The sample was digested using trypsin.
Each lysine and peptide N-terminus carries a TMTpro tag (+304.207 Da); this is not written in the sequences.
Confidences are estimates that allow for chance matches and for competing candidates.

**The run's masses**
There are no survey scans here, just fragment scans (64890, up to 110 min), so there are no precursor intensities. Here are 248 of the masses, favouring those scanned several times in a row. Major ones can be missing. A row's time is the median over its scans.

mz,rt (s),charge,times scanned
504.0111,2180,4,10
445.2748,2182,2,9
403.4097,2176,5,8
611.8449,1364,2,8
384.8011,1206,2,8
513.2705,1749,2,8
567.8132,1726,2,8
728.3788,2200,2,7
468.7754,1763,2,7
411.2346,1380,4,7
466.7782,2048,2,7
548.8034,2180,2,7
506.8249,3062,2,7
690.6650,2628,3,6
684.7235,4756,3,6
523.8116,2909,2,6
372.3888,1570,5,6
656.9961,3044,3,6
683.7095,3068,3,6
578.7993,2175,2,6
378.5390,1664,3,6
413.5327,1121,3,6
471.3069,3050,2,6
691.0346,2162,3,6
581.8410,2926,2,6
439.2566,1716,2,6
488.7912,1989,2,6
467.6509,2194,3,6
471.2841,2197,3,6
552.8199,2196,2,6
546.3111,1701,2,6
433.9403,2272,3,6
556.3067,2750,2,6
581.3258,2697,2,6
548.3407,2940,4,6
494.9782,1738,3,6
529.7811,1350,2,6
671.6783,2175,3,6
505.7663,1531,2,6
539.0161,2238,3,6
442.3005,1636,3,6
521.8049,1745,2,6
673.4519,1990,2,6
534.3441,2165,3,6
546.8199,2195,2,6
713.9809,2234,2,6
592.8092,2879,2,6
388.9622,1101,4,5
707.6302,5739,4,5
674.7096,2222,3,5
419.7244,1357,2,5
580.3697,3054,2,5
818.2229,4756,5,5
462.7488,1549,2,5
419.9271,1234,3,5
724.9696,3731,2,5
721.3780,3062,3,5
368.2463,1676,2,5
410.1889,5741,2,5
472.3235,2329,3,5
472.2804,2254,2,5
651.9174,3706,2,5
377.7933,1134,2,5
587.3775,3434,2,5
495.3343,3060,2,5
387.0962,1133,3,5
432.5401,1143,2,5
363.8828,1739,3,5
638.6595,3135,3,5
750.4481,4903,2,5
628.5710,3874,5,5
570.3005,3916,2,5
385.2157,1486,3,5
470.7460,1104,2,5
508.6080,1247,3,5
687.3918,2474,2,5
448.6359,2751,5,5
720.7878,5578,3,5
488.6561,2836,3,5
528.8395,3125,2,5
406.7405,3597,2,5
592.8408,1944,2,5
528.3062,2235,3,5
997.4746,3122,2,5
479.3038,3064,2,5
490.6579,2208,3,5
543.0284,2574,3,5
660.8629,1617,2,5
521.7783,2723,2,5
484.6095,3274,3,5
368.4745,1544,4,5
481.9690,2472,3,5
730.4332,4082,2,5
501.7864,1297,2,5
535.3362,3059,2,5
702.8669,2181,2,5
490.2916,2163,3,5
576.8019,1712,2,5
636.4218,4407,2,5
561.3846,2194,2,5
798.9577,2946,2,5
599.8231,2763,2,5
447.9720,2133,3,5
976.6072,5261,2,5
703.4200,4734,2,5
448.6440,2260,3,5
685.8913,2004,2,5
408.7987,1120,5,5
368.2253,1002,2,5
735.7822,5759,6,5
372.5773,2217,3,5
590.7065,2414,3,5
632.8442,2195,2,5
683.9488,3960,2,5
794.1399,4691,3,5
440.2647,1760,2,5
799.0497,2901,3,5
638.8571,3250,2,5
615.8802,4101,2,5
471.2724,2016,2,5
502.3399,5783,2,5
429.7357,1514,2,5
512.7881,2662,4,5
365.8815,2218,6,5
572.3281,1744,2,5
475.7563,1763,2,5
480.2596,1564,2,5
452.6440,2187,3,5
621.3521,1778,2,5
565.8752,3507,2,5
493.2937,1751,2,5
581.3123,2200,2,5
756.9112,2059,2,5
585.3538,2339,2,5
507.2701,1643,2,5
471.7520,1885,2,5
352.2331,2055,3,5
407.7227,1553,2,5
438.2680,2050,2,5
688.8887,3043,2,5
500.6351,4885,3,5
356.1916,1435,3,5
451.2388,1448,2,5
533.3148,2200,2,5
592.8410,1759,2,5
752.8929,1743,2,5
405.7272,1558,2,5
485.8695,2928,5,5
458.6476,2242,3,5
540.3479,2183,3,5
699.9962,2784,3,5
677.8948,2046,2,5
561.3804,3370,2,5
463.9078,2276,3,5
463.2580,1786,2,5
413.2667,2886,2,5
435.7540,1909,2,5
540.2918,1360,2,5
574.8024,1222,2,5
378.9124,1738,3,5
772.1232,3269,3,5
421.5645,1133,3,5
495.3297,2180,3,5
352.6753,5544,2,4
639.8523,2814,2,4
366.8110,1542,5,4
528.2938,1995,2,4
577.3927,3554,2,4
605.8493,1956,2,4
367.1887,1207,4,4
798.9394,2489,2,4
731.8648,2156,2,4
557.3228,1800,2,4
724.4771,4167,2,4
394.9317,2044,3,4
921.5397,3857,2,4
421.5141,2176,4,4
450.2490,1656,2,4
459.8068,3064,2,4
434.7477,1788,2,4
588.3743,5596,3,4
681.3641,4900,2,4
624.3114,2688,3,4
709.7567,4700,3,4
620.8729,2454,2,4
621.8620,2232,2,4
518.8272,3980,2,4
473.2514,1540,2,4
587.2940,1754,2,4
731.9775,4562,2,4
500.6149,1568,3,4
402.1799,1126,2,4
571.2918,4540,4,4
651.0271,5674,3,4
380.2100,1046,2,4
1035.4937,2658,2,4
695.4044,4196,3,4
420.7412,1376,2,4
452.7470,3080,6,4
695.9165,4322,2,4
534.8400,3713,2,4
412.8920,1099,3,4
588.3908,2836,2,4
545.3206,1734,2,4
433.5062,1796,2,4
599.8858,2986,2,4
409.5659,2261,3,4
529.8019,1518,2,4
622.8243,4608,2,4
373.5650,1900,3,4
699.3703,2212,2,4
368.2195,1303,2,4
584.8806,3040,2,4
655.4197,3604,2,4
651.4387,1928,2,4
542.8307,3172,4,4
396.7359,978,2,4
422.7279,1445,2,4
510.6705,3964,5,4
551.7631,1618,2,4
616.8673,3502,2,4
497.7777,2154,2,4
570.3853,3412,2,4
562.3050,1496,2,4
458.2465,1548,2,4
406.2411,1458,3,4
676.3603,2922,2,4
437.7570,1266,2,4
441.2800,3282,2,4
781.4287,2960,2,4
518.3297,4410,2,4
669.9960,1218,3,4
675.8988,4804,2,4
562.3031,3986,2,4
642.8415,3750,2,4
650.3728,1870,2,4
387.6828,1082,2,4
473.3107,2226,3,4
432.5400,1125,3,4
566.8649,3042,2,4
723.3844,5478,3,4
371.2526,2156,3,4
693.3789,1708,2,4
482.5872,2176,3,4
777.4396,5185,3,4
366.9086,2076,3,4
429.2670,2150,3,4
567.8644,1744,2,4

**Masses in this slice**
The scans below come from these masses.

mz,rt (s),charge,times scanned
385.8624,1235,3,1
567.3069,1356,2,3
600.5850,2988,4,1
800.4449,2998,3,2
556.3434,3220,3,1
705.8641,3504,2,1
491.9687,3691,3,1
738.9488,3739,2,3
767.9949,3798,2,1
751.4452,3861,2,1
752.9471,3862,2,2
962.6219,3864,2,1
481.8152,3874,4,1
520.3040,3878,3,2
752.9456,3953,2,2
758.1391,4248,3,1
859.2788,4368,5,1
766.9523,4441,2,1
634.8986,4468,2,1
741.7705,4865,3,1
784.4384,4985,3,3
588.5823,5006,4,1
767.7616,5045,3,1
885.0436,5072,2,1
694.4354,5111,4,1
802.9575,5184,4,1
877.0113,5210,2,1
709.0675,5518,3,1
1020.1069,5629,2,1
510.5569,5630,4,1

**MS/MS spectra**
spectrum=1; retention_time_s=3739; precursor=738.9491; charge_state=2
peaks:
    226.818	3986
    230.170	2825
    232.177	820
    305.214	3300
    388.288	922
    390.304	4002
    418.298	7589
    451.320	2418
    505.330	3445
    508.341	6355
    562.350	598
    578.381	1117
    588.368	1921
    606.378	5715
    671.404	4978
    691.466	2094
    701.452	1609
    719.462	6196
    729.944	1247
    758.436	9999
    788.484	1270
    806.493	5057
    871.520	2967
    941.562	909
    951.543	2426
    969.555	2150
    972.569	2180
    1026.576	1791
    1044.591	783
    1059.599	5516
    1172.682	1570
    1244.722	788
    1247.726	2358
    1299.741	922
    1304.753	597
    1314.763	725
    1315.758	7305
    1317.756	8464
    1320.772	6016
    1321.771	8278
Assignments: 305.214: cleaved tag | 390.304: a1 | 418.298: b1 | 451.320: y1 | 505.330: b2 | 508.341: y2 | 578.381: a3 | 588.368: b3-H2O | 606.378: b3 | 671.404: y3 | 691.466: a4 | 701.452: b4-H2O | 719.462: b4 | 729.944: precursor-H2O²⁺ | 758.436: y4 | 788.484: b5-H2O | 806.493: b5 | 871.520: y5 | 941.562: a6 | 951.543: b6-H2O | 969.555: b6 | 972.569: y6 | 1026.576: b7 | 1059.599: y7
Plausible peptides:
  LSTISYGK (confidence 99%)

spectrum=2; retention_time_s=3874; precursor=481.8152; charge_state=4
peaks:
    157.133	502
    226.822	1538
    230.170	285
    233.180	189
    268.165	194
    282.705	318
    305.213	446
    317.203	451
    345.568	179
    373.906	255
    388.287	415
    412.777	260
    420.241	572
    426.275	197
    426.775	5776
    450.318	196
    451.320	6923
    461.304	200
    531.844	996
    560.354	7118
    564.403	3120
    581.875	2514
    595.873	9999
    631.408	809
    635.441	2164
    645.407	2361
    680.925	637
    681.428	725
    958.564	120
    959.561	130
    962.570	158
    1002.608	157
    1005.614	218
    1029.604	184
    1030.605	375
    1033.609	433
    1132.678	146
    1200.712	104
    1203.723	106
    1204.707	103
Assignments: 268.165: int PLG | 282.705: y2²⁺ | 305.213: cleaved tag | 420.241: b1 | 426.775: b2²⁺ | 451.320: y1 | 531.844: b4²⁺ | 560.354: b5²⁺ | 564.403: y2 | 595.873: b6²⁺ | 635.441: y3 | 645.407: b7²⁺ | 680.925: b8²⁺ | 681.428: b8²⁺ isotope
Plausible peptides:
  DKPLGAVALK (confidence 99%)

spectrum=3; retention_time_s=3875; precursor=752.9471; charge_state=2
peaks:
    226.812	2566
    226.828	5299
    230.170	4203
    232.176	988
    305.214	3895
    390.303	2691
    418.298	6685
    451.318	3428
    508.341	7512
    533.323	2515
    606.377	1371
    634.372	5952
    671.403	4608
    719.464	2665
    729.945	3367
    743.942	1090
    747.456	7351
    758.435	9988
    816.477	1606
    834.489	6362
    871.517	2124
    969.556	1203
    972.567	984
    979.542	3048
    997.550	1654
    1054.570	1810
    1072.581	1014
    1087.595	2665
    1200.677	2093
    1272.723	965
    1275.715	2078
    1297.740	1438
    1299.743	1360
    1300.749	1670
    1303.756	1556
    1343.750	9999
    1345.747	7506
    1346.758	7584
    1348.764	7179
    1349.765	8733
Against scan 1, the neutral mass is about 28.00 Da heavier. Shared peaks include that scan's b1, y1, y2, y3, y4, y5 and y6. Moved by the same mass: scan 1's b2 to 533.323, b3 to 634.372, b4 to 747.456, b5 to 834.489, b6 to 997.550.
Assignments: 305.214: cleaved tag | 390.303: a1 | 418.298: b1 | 451.318: y1 | 508.341: y2 | 533.323: b2 | 606.377: a3 | 634.372: b3 | 671.403: y3 | 719.464: a4 | 743.942: precursor-H2O²⁺ | 747.456: b4 | 758.435: y4 | 816.477: b5-H2O | 834.489: b5 | 871.517: y5 | 969.556: a6 | 972.567: y6 | 979.542: b6-H2O | 997.550: b6 | 1054.570: b7 | 1087.595: y7
Plausible peptides:
  LS[+27.9949]TISYGK (confidence 90%)

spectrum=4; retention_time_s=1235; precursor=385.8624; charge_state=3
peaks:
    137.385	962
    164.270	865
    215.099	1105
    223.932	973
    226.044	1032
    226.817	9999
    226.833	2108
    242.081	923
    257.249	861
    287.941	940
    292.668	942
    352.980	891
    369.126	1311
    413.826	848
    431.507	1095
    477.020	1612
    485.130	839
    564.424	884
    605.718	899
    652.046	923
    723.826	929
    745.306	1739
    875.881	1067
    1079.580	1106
Assignments: none made
Plausible peptides: no peptide assigned

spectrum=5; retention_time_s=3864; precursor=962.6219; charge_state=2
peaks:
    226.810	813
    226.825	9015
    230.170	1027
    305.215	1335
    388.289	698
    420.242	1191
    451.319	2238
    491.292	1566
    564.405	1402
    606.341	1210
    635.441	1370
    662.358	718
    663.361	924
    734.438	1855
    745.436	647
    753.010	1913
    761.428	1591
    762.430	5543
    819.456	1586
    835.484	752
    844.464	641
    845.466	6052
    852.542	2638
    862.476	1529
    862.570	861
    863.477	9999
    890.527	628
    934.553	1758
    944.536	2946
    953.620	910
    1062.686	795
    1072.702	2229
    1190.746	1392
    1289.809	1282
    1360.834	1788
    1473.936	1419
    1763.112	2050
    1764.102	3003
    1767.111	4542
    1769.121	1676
The same neutral mass as scan 2, at another charge and at about the same time. Shared peaks include scan 2's b1, y1, y2 and y3.
Assignments: 305.215: cleaved tag | 420.242: b1 | 451.319: y1 | 564.405: y2 | 635.441: y3 | 753.010: y9²⁺ | 852.542: b2 | 862.570: y6 | 953.620: precursor-H2O²⁺ | 1062.686: b4 | 1072.702: y8 | 1190.746: b6 | 1289.809: b7 | 1360.834: b8 | 1473.936: b9
Plausible peptides:
  DKPLGAVALK (confidence 99%)

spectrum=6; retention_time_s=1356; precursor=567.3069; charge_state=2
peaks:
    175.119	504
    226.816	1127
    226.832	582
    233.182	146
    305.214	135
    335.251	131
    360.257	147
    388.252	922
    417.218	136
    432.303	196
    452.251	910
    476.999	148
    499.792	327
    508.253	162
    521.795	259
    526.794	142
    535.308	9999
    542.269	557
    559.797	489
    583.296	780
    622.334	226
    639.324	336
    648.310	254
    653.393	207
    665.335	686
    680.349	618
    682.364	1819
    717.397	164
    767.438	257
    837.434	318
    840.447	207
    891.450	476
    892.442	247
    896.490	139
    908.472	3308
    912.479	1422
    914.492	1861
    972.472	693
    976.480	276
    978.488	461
Assignments: 175.119: y1 | 305.214: cleaved tag | 417.218: y3 | 452.251: b1 | 535.308: precursor-CH4SO²⁺ | 653.393: b4-CH4SO | 665.335: y6-NH3 | 682.364: y6 | 717.397: b4 | 767.438: b5-CH4SO
Plausible peptides:
  M[+15.9949]PPANQR (confidence 90%)

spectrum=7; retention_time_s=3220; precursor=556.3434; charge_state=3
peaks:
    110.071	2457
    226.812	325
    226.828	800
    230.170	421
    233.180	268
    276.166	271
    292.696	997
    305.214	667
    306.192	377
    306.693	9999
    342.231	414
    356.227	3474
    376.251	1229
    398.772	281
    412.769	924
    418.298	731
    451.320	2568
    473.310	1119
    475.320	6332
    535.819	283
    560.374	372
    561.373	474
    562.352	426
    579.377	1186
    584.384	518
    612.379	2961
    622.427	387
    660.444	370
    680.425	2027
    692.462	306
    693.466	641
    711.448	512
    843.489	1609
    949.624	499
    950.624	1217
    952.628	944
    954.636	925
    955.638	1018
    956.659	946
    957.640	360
Assignments: 110.071: imm H | 305.214: cleaved tag | 306.693: b3²⁺ | 356.227: b4²⁺ | 376.251: b1 | 412.769: b5²⁺ | 451.320: y1 | 475.320: b2 | 535.819: b7-H2O²⁺ | 562.352: y2-NH3 | 579.377: y2 | 584.384: a3 | 612.379: b3 | 680.425: y3 | 711.448: b4 | 843.489: y4
Plausible peptides:
  AVHVLYTQK (confidence 99%)

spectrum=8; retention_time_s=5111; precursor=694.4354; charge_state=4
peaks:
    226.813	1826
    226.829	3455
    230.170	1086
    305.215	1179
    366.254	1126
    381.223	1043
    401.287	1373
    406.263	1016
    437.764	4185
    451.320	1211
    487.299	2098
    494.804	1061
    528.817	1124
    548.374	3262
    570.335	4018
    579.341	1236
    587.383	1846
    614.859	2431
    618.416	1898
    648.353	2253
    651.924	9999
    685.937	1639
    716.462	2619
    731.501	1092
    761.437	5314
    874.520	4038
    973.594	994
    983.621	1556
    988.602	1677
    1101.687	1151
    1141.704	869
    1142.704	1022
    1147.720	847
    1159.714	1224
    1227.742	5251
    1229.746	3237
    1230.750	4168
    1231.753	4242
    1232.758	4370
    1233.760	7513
Assignments: 305.215: cleaved tag | 406.263: a1 | 451.320: y1 | 548.374: y2 | 587.383: int PGK | 648.353: b3 | 651.924: y7²⁺ | 716.462: y4 | 761.437: b4 | 874.520: b5 | 973.594: b6
Plausible peptides:
  EVDIIVTTALIPGKPAPK (confidence 90%)
Looks chimeric with: TVLIQELIR, 2+, precursor 694.94. Ions: 401.287: y3 | 618.416: b3 | 731.501: b4 | 983.621: y8 | 988.602: b6 | 1101.687: b7

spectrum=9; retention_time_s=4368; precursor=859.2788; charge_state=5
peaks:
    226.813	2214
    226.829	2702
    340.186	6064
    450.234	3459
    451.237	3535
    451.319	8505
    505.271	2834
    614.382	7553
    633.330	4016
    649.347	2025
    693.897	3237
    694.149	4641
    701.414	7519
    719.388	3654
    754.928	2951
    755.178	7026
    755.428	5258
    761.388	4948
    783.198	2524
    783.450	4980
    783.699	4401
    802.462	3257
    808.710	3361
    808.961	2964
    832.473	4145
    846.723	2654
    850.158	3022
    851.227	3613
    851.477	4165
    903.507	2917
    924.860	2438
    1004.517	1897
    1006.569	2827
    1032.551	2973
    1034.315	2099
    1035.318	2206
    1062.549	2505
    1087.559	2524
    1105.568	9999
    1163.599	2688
Assignments: 505.271: y5 | 633.330: y6 | 761.388: y7 | 924.860: b17³⁺ | 1062.549: y10 | 1163.599: y11
Plausible peptides:
  YSVLEREDKPTTSKPGAPFITSTLQQAASTR (confidence 60%)

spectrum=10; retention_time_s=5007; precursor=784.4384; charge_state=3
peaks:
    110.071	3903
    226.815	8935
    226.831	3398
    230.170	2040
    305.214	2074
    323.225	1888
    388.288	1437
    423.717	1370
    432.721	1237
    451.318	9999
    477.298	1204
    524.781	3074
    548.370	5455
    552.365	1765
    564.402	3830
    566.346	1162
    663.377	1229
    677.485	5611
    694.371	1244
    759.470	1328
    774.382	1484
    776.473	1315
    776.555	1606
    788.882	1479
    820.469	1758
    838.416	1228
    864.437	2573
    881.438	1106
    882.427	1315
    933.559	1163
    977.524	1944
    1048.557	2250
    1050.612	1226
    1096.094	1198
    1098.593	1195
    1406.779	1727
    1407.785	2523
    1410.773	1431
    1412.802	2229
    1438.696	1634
Assignments: 110.071: imm H | 305.214: cleaved tag | 451.318: y1 | 564.402: y2 | 677.485: y3 | 776.555: y4 | 864.437: b6 | 977.524: b7 | 1048.557: b8 | 1438.696: b12
Plausible peptides:
  QGTDSALAMAMGHVILK (confidence 99%)

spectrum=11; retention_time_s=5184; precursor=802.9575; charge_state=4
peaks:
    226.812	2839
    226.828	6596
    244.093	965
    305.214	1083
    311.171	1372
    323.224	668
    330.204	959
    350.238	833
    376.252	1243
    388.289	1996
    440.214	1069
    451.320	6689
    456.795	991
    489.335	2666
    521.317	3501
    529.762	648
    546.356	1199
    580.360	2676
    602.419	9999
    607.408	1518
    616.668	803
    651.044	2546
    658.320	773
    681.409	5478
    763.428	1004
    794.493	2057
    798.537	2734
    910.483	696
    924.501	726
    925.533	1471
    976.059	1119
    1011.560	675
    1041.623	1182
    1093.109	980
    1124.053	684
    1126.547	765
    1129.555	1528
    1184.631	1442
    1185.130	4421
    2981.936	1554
Assignments: 244.093: int NE | 305.214: cleaved tag | 311.171: int PVN | 376.252: b1 | 440.214: int PVNE | 451.320: y1 | 489.335: b2 | 580.360: y2 | 602.419: b3 | 681.409: y3 | 763.428: int SENK | 794.493: y4 | 798.537: b5 | 925.533: y5 | 976.059: b12²⁺ | 1041.623: b7 | 1093.109: b14²⁺
Plausible peptides:
  AILPVNEFSENKYAVMLTEK (confidence 99%)

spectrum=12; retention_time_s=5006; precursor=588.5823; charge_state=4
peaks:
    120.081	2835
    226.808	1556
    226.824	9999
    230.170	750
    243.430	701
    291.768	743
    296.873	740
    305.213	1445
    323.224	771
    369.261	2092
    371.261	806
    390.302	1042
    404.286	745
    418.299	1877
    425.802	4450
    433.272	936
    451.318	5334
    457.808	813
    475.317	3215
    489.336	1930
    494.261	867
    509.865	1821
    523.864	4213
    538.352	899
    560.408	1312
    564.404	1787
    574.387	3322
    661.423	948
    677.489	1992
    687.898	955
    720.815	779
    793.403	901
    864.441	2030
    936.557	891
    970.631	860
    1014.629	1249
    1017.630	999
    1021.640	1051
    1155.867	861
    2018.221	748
The same neutral mass as scan 10, at another charge and at about the same time. Recurring here: scan 10's b6, y1, y2 and y3.
Assignments: 305.213: y5³⁺ | 433.272: b1 | 451.318: y1 | 564.404: y2 | 677.489: y3 | 687.898: y10²⁺ | 793.403: b5 | 864.441: b6 | 970.631: y6
Plausible peptides:
  QGTDSALAMAMGHVILK (confidence 99%)

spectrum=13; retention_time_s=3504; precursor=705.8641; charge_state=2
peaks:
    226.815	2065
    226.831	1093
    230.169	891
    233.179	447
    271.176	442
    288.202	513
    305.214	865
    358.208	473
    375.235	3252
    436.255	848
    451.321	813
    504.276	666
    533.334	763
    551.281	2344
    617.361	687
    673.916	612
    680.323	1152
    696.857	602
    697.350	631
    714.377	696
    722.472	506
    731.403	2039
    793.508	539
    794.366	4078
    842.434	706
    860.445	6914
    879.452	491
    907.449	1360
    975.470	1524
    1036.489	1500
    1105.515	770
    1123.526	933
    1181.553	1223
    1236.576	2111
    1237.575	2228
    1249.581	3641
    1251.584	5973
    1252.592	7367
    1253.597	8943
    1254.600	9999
Assignments: 271.176: y2-NH3 | 288.202: y2 | 305.214: cleaved tag | 358.208: y3-NH3 | 375.235: y3 | 436.255: b1 | 504.276: y4 | 551.281: b2 | 617.361: y5 | 680.323: b3 | 696.857: precursor-H2O²⁺ | 697.350: precursor-NH3²⁺ | 714.377: y6-NH3 | 731.403: y6 | 794.366: b4 | 842.434: y7-H2O | 860.445: y7 | 879.452: a5 | 907.449: b5 | 975.470: y8 | 1036.489: b6 | 1105.515: b7-H2O | 1123.526: b7
Plausible peptides:
  MDENLESLR (confidence 99%)

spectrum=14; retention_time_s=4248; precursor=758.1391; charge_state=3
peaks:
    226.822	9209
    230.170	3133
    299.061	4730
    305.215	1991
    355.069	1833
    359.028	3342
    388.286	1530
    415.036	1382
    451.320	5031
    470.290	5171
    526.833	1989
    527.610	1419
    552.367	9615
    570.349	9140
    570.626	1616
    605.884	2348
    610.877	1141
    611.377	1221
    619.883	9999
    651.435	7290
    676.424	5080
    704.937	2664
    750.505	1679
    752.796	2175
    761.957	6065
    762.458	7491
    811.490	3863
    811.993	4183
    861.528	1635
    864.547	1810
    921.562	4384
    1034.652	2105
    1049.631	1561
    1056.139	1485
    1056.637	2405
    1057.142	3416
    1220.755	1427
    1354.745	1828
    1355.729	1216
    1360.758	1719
Assignments: 305.215: cleaved tag | 451.320: y1 | 470.290: b3²⁺ | 526.833: b4²⁺ | 552.367: y2 | 570.349: b5²⁺ | 610.877: y9²⁺ | 611.377: y9²⁺ isotope | 619.883: b6²⁺ | 651.435: y3 | 676.424: b7²⁺ | 704.937: b8²⁺ | 750.505: y4 | 761.957: b9²⁺ | 762.458: b9²⁺ isotope | 811.490: b10²⁺ | 811.993: b10²⁺ isotope | 864.547: y5 | 921.562: y6 | 1034.652: y7 | 1220.755: y9
Plausible peptides:
  SKDLSVIGNVVTK (confidence 99%)

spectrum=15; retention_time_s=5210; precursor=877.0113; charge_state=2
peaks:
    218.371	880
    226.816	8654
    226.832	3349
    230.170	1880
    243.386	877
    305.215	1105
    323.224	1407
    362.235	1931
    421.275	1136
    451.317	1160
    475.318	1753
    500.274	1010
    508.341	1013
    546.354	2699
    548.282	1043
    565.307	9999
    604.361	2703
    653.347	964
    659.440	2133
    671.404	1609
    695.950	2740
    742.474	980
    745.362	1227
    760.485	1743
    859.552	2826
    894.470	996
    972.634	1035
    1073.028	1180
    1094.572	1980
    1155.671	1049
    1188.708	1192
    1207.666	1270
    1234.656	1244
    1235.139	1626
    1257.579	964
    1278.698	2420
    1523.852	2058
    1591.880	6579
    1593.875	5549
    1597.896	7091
Assignments: 305.215: cleaved tag | 362.235: b1 | 475.318: b2 | 546.354: b3 | 548.282: y4-NH3 | 565.307: y4 | 659.440: b4 | 742.474: b5-H2O | 760.485: b5 | 859.552: b6 | 894.470: y7 | 972.634: b7 | 1094.572: y9 | 1188.708: b9 | 1207.666: y10 | 1278.698: y11
Plausible peptides:
  GLALTVITDNYLR (confidence 99%)

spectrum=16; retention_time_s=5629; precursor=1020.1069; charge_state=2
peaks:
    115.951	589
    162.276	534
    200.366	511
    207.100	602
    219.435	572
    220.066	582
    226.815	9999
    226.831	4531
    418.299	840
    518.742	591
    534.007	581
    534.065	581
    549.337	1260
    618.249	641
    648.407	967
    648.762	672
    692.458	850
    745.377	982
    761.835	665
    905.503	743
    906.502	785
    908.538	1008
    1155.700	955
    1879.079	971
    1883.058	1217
Assignments: 418.299: b1 | 549.337: b2 | 648.407: b3 | 692.458: y3 | 905.503: b5 | 906.502: b5 isotope | 908.538: y5
Plausible peptides:
  LMVEQILTDLQK (confidence 99%)

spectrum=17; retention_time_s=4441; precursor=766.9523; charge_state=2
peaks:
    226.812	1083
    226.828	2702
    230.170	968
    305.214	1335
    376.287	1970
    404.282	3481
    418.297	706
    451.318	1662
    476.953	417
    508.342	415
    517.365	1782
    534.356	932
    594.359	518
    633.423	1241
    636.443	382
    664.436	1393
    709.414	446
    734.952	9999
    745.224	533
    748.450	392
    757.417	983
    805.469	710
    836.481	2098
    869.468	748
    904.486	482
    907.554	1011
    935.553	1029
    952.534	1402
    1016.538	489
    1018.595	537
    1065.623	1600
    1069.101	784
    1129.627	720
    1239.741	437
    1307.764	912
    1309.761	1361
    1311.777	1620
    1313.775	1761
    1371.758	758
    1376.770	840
Assignments: 305.214: cleaved tag | 376.287: a1 | 404.282: b1 | 451.318: y1 | 517.365: b2 | 534.356: y2-CH4SO | 633.423: y3-CH4SO | 636.443: a3 | 664.436: b3 | 734.952: precursor-CH4SO²⁺ | 748.450: y4-CH4SO | 805.469: y5-CH4SO | 836.481: b5 | 869.468: y5 | 907.554: a6 | 935.553: b6 | 952.534: y6-CH4SO | 1016.538: y6 | 1065.623: y7-CH4SO | 1129.627: y7
Plausible peptides:
  VLFGDVM[+15.9949]K (confidence 99%)
Looks chimeric with: FAAYFQQGNMESNGK, 3+, precursor 767.39. Ions: 508.342: y2 | 594.359: b3 | 709.414: y4 | 757.417: b4 | 904.486: b5

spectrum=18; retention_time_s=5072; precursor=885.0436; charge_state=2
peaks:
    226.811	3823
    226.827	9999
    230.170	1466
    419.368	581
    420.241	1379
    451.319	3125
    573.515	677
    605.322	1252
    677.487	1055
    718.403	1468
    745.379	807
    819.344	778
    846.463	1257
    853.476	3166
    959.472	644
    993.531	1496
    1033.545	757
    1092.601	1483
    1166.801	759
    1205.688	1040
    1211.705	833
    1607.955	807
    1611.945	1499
Assignments: 420.241: b1 | 451.319: y1 | 605.322: b3 | 677.487: y3 | 718.403: b4 | 846.463: b5 | 993.531: b6 | 1092.601: b7 | 1205.688: b8
Plausible peptides:
  DGQIQFVLLK (confidence 99%)

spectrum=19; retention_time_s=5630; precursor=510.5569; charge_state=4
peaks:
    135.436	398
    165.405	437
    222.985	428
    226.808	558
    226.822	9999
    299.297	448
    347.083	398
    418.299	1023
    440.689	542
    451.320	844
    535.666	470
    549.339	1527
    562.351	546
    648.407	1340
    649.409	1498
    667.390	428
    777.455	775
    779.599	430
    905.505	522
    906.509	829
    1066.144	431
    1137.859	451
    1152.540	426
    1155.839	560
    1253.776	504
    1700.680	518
Same neutral mass as scan 16, in a different charge state and at about the same time. The peaks in common include scan 16's b1, b2, b3 and b5.
Assignments: 418.299: b1 | 451.320: y1 | 549.339: b2 | 562.351: y2-NH3 | 648.407: b3 | 777.455: b4 | 905.505: b5
Plausible peptides:
  LMVEQILTDLQK (confidence 99%)

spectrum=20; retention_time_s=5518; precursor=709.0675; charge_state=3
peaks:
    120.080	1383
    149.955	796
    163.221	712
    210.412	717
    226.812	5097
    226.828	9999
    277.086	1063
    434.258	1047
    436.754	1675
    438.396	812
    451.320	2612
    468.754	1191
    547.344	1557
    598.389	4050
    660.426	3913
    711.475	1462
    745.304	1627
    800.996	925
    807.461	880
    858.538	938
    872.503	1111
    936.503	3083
Assignments: 120.080: imm F | 277.086: int M[+15.9949]E | 434.258: b1 | 451.320: y1 | 547.344: b2 | 598.389: y2 | 660.426: b3 | 711.475: y3 | 807.461: b4 | 858.538: y4 | 872.503: b5-CH4SO | 936.503: b5
Plausible peptides:
  EILM[+15.9949]EPSFFLFK (confidence 99%)

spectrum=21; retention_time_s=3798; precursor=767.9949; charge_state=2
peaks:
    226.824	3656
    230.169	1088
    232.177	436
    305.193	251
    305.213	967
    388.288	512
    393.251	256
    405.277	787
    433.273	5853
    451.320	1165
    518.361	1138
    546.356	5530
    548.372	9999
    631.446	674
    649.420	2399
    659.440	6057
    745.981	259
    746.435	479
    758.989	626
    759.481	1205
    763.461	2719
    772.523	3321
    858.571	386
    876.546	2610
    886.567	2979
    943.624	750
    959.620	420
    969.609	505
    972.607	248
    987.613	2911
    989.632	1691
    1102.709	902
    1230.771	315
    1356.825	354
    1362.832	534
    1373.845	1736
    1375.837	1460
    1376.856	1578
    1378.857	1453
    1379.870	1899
Assignments: 305.213: cleaved tag | 405.277: a1 | 433.273: b1 | 451.320: y1 | 518.361: a2 | 546.356: b2 | 548.372: y2 | 631.446: a3 | 649.420: y3 | 659.440: b3 | 746.435: y4-NH3 | 758.989: precursor-H2O²⁺ | 759.481: precursor-NH3²⁺ | 763.461: y4 | 772.523: b4 | 858.571: a5 | 876.546: y5 | 886.567: b5 | 959.620: a6 | 969.609: b6-H2O | 972.607: y6-NH3 | 987.613: b6 | 989.632: y6 | 1102.709: y7
Plausible peptides:
  QIILNTPK (confidence 99%)

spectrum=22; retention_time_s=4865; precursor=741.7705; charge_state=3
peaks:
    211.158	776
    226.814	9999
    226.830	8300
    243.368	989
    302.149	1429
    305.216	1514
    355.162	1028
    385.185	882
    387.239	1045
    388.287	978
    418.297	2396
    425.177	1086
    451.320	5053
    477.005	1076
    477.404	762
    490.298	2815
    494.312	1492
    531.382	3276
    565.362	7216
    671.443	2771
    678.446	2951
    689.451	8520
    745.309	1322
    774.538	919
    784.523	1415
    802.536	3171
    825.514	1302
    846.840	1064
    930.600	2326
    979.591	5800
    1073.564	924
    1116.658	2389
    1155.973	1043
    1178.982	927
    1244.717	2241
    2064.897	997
Assignments: 302.149: int PGF | 305.216: cleaved tag | 355.162: int EQP | 418.297: b1 | 451.320: y1 | 490.298: y6²⁺ | 531.382: b2 | 565.362: y2 | 671.443: b4-H2O | 678.446: y3 | 689.451: b4 | 774.538: a5 | 784.523: b5-H2O | 802.536: b5 | 825.514: y4 | 930.600: b6 | 979.591: y6 | 1116.658: b8 | 1244.717: b9
Plausible peptides:
  ILGTIQGEQPGFINK (confidence 99%)

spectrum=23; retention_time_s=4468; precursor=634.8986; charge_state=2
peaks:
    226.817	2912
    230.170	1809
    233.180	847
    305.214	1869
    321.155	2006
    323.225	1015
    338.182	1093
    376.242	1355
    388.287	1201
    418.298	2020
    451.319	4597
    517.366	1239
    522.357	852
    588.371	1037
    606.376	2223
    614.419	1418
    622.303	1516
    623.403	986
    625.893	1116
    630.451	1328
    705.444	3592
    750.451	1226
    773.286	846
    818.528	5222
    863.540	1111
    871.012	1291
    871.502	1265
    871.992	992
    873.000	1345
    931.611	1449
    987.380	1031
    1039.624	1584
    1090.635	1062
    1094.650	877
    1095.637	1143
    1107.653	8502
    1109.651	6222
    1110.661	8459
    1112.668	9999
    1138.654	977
Assignments: 305.214: cleaved tag | 321.155: y2-NH3 | 338.182: y2 | 588.371: b3-H2O | 606.376: b3 | 625.893: precursor-H2O²⁺ | 705.444: b4 | 750.451: y6 | 818.528: b5 | 863.540: y7 | 931.611: b6
Plausible peptides:
  TISVLIYR (confidence 99%)

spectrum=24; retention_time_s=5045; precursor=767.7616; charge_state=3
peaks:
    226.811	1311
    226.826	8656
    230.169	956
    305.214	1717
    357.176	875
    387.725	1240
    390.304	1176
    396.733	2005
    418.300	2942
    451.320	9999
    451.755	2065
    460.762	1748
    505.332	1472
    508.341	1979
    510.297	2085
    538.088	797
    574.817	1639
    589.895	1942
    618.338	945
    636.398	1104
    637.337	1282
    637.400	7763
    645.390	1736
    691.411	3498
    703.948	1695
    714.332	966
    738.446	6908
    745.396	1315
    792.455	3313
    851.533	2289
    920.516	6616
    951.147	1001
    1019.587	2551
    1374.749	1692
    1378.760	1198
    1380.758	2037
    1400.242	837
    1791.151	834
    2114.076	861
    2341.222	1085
Assignments: 305.214: cleaved tag | 357.176: int QVE | 390.304: a1 | 418.300: b1 | 451.320: y1 | 505.332: b2 | 637.400: y2 | 691.411: b3 | 738.446: y3 | 792.455: b4 | 851.533: y4 | 920.516: b5 | 1019.587: b6
Plausible peptides:
  ISWTQVESGSAITWK (confidence 99%)

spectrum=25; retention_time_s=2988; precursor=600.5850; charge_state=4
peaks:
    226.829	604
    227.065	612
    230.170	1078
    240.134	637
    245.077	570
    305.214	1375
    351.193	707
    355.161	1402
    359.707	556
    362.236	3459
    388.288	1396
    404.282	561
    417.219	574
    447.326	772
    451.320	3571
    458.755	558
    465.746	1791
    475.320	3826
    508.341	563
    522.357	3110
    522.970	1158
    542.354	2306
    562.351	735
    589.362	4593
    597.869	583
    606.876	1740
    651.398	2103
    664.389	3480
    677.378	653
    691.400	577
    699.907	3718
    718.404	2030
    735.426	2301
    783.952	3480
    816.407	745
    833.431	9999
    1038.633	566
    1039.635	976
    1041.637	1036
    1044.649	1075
Assignments: 227.065: int ED-H2O | 240.134: int PAA | 245.077: int ED | 305.214: cleaved tag | 355.161: int DPAA | 362.236: b1 | 447.326: a2 | 451.320: y1 | 475.320: b2 | 522.357: y2 | 522.970: y9³⁺ | 542.354: y4²⁺ | 562.351: int EK | 589.362: b3 | 597.869: y5-H2O²⁺ | 606.876: y5²⁺ | 651.398: y3 | 664.389: y6²⁺ | 677.378: int DEK | 691.400: y7-NH3²⁺ | 699.907: y7²⁺ | 718.404: b4 | 735.426: y8²⁺ | 783.952: y9²⁺ | 816.407: b5-NH3 | 833.431: b5
Plausible peptides:
  GLNEDPAADEKEAK (confidence 99%)

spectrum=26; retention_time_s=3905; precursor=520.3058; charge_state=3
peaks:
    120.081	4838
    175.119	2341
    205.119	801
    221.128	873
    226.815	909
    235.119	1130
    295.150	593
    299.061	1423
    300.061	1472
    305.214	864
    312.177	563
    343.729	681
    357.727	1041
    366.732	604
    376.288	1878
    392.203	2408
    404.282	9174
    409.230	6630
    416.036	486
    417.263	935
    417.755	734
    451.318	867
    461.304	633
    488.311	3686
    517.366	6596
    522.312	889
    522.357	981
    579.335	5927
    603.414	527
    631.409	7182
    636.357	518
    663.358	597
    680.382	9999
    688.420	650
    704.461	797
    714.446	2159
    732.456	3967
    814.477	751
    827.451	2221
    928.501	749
Assignments: 120.081: imm F | 175.119: y1 | 205.119: y3²⁺ | 235.119: int PH | 295.150: y2-NH3 | 305.214: cleaved tag | 312.177: y2 | 376.288: a1 | 392.203: y3-NH3 | 404.282: b1 | 409.230: y3 | 517.366: b2 | 522.312: y4 | 579.335: y5 | 603.414: a3 | 631.409: b3 | 663.358: y6-NH3 | 680.382: y6 | 704.461: a4 | 714.446: b4-H2O | 732.456: b4 | 827.451: y7 | 928.501: y8
Plausible peptides:
  VINTFTGLPHR (confidence 99%)

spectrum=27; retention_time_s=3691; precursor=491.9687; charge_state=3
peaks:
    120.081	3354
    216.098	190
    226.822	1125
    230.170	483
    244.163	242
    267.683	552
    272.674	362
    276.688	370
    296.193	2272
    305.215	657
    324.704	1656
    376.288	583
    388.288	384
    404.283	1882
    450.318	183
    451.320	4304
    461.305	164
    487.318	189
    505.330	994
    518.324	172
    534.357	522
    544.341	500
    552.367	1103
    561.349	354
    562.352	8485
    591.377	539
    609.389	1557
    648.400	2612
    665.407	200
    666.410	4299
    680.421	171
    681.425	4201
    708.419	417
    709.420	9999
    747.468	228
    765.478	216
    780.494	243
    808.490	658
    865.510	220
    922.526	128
Assignments: 120.081: imm F | 216.098: int GGT | 267.683: y2-H2O²⁺ | 276.688: y2²⁺ | 296.193: y3-H2O²⁺ | 305.215: cleaved tag | 324.704: y4-H2O²⁺ | 376.288: a1 | 404.283: b1 | 451.320: y1 | 487.318: b2-H2O | 505.330: b2 | 534.357: a3 | 544.341: b3-H2O | 552.367: y2 | 562.352: b3 | 591.377: y3-H2O | 609.389: y3 | 648.400: y4-H2O | 666.410: y4 | 681.425: a4 | 709.420: b4 | 747.468: y5-H2O | 765.478: y5 | 780.494: a5 | 808.490: b5 | 865.510: b6 | 922.526: b7
Plausible peptides:
  VTGFVGGTK (confidence 99%)

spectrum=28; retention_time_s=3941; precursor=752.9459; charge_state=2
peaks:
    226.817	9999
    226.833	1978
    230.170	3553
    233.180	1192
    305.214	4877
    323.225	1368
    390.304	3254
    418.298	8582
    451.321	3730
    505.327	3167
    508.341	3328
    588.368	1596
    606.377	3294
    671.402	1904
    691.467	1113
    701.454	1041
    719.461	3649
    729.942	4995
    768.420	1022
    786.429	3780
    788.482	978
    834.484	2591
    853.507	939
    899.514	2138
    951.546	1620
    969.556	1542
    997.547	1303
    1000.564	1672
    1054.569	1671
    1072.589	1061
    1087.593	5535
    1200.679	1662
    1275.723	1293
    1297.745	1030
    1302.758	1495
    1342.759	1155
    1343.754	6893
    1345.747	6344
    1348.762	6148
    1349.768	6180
The same precursor as scan 3. A modification may sit on another residue here, which would move the fragments between the two sites. Recurring here: scan 3's b1, b5, b6, b7, y1, y2, y3 and y7.
Assignments: 305.214: cleaved tag | 390.304: a1 | 418.298: b1 | 451.321: y1 | 505.327: b2 | 508.341: y2 | 588.368: b3-H2O | 606.377: b3 | 671.402: y3 | 691.467: a4 | 701.454: b4-H2O | 719.461: b4 | 768.420: y4-H2O | 786.429: y4 | 834.484: b5 | 899.514: y5 | 969.556: a6 | 997.547: b6 | 1000.564: y6 | 1054.569: b7 | 1087.593: y7
Plausible peptides:
  LSTIS[+27.9949]YGK (confidence 90%)

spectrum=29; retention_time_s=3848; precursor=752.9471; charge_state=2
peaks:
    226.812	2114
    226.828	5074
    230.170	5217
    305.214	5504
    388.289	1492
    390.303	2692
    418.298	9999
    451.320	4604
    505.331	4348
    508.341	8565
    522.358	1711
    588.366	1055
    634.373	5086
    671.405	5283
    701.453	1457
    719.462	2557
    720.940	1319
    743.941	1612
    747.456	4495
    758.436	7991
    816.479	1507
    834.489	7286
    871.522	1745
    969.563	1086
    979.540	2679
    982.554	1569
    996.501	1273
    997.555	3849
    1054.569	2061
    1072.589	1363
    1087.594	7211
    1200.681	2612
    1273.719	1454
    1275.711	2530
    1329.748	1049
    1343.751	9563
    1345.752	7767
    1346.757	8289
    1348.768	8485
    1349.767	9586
The same precursor as scan 3 and at about the same time. A modification may sit on another residue here, which would move the fragments between the two sites. The peaks in common include scan 3's b6, b7, y1, y2, y3, y4, y5 and y7.
Assignments: 305.214: cleaved tag | 390.303: a1 | 418.298: b1 | 451.320: y1 | 505.331: b2 | 508.341: y2 | 634.373: b3 | 671.405: y3 | 719.462: a4 | 743.941: precursor-H2O²⁺ | 747.456: b4 | 758.436: y4 | 816.479: b5-H2O | 834.489: b5 | 871.522: y5 | 969.563: a6 | 979.540: b6-H2O | 982.554: y6-H2O | 997.555: b6 | 1054.569: b7 | 1087.594: y7
Plausible peptides:
  LST[+27.9949]ISYGK (confidence 85%)

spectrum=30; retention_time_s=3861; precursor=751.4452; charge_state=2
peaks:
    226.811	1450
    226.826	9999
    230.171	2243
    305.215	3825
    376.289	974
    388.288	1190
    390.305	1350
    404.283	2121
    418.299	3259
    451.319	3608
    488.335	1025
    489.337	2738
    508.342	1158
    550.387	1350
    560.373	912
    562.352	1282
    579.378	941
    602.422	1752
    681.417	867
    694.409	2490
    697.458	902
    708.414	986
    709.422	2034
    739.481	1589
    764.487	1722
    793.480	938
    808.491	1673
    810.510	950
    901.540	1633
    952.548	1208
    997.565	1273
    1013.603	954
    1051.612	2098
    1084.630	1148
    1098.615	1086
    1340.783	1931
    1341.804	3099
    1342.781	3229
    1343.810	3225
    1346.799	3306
Against scan 27, the neutral mass is about 27.99 Da heavier. Recurring here: scan 27's b1, b3, b4, b5 and y1. Shifted by that mass: scan 27's y4 to 694.409, y5 to 793.480.
Assignments: 305.215: cleaved tag | 376.289: a1 | 404.283: b1 | 451.319: y1 | 562.352: b3 | 694.409: y4 | 709.422: b4 | 793.480: y5 | 808.491: b5 | 997.565: y7 | 1098.615: y8
Plausible peptides:
  VTGFVGGT[+27.9949]K (confidence 85%)

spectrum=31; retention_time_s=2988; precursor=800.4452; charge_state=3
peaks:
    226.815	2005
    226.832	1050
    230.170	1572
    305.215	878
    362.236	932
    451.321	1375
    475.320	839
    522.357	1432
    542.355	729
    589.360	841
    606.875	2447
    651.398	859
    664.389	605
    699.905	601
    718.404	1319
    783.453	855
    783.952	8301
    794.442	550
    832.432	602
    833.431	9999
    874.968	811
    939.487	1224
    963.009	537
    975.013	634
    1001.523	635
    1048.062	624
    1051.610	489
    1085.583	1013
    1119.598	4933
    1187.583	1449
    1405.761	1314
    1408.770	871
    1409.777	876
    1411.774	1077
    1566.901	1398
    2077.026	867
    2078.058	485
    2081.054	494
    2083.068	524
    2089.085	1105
Same neutral mass as scan 25, in a different charge state and at about the same time. Recurring here: that scan's y1, y2, y3, y4²⁺, y5²⁺, y6²⁺, y7²⁺ and y9²⁺.
Assignments: 305.215: cleaved tag | 362.236: b1 | 451.321: y1 | 475.320: b2 | 522.357: y2 | 542.355: y4²⁺ | 589.360: b3 | 606.875: y5²⁺ | 651.398: y3 | 664.389: y6²⁺ | 699.905: y7²⁺ | 718.404: b4 | 783.952: y9²⁺ | 794.442: precursor-H2O³⁺ | 833.431: b5 | 874.968: b11²⁺ | 939.487: b12²⁺ | 963.009: y12²⁺ | 975.013: b13²⁺ | 1001.523: b7 | 1187.583: b9 | 1566.901: y9
Plausible peptides:
  GLNEDPAADEKEAK (confidence 99%)

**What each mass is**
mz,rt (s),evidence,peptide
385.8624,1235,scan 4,unknown
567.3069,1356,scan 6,M[+15.9949]PPANQR
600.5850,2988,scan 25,GLNEDPAADEKEAK
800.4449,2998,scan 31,GLNEDPAADEKEAK
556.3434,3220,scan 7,AVHVLYTQK
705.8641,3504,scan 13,MDENLESLR
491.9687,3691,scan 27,VTGFVGGTK
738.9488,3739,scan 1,LSTISYGK
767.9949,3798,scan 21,QIILNTPK
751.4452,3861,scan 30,VTGFVGGT[+27.9949]K
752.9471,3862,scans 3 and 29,LS[+27.9949]TISYGK
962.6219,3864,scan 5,DKPLGAVALK
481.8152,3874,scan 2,DKPLGAVALK
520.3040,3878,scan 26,VINTFTGLPHR
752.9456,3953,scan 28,LSTIS[+27.9949]YGK
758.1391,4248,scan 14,SKDLSVIGNVVTK
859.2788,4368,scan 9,YSVLEREDKPTTSKPGAPFITSTLQQAASTR (uncertain)
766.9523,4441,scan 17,VLFGDVM[+15.9949]K
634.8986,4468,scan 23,TISVLIYR
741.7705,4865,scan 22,ILGTIQGEQPGFINK
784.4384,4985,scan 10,QGTDSALAMAMGHVILK
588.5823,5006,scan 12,QGTDSALAMAMGHVILK
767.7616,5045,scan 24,ISWTQVESGSAITWK
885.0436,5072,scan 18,DGQIQFVLLK
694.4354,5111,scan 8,EVDIIVTTALIPGKPAPK
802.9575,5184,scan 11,AILPVNEFSENKYAVMLTEK
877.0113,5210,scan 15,GLALTVITDNYLR
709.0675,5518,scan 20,EILM[+15.9949]EPSFFLFK
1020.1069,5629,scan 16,LMVEQILTDLQK
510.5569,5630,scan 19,LMVEQILTDLQK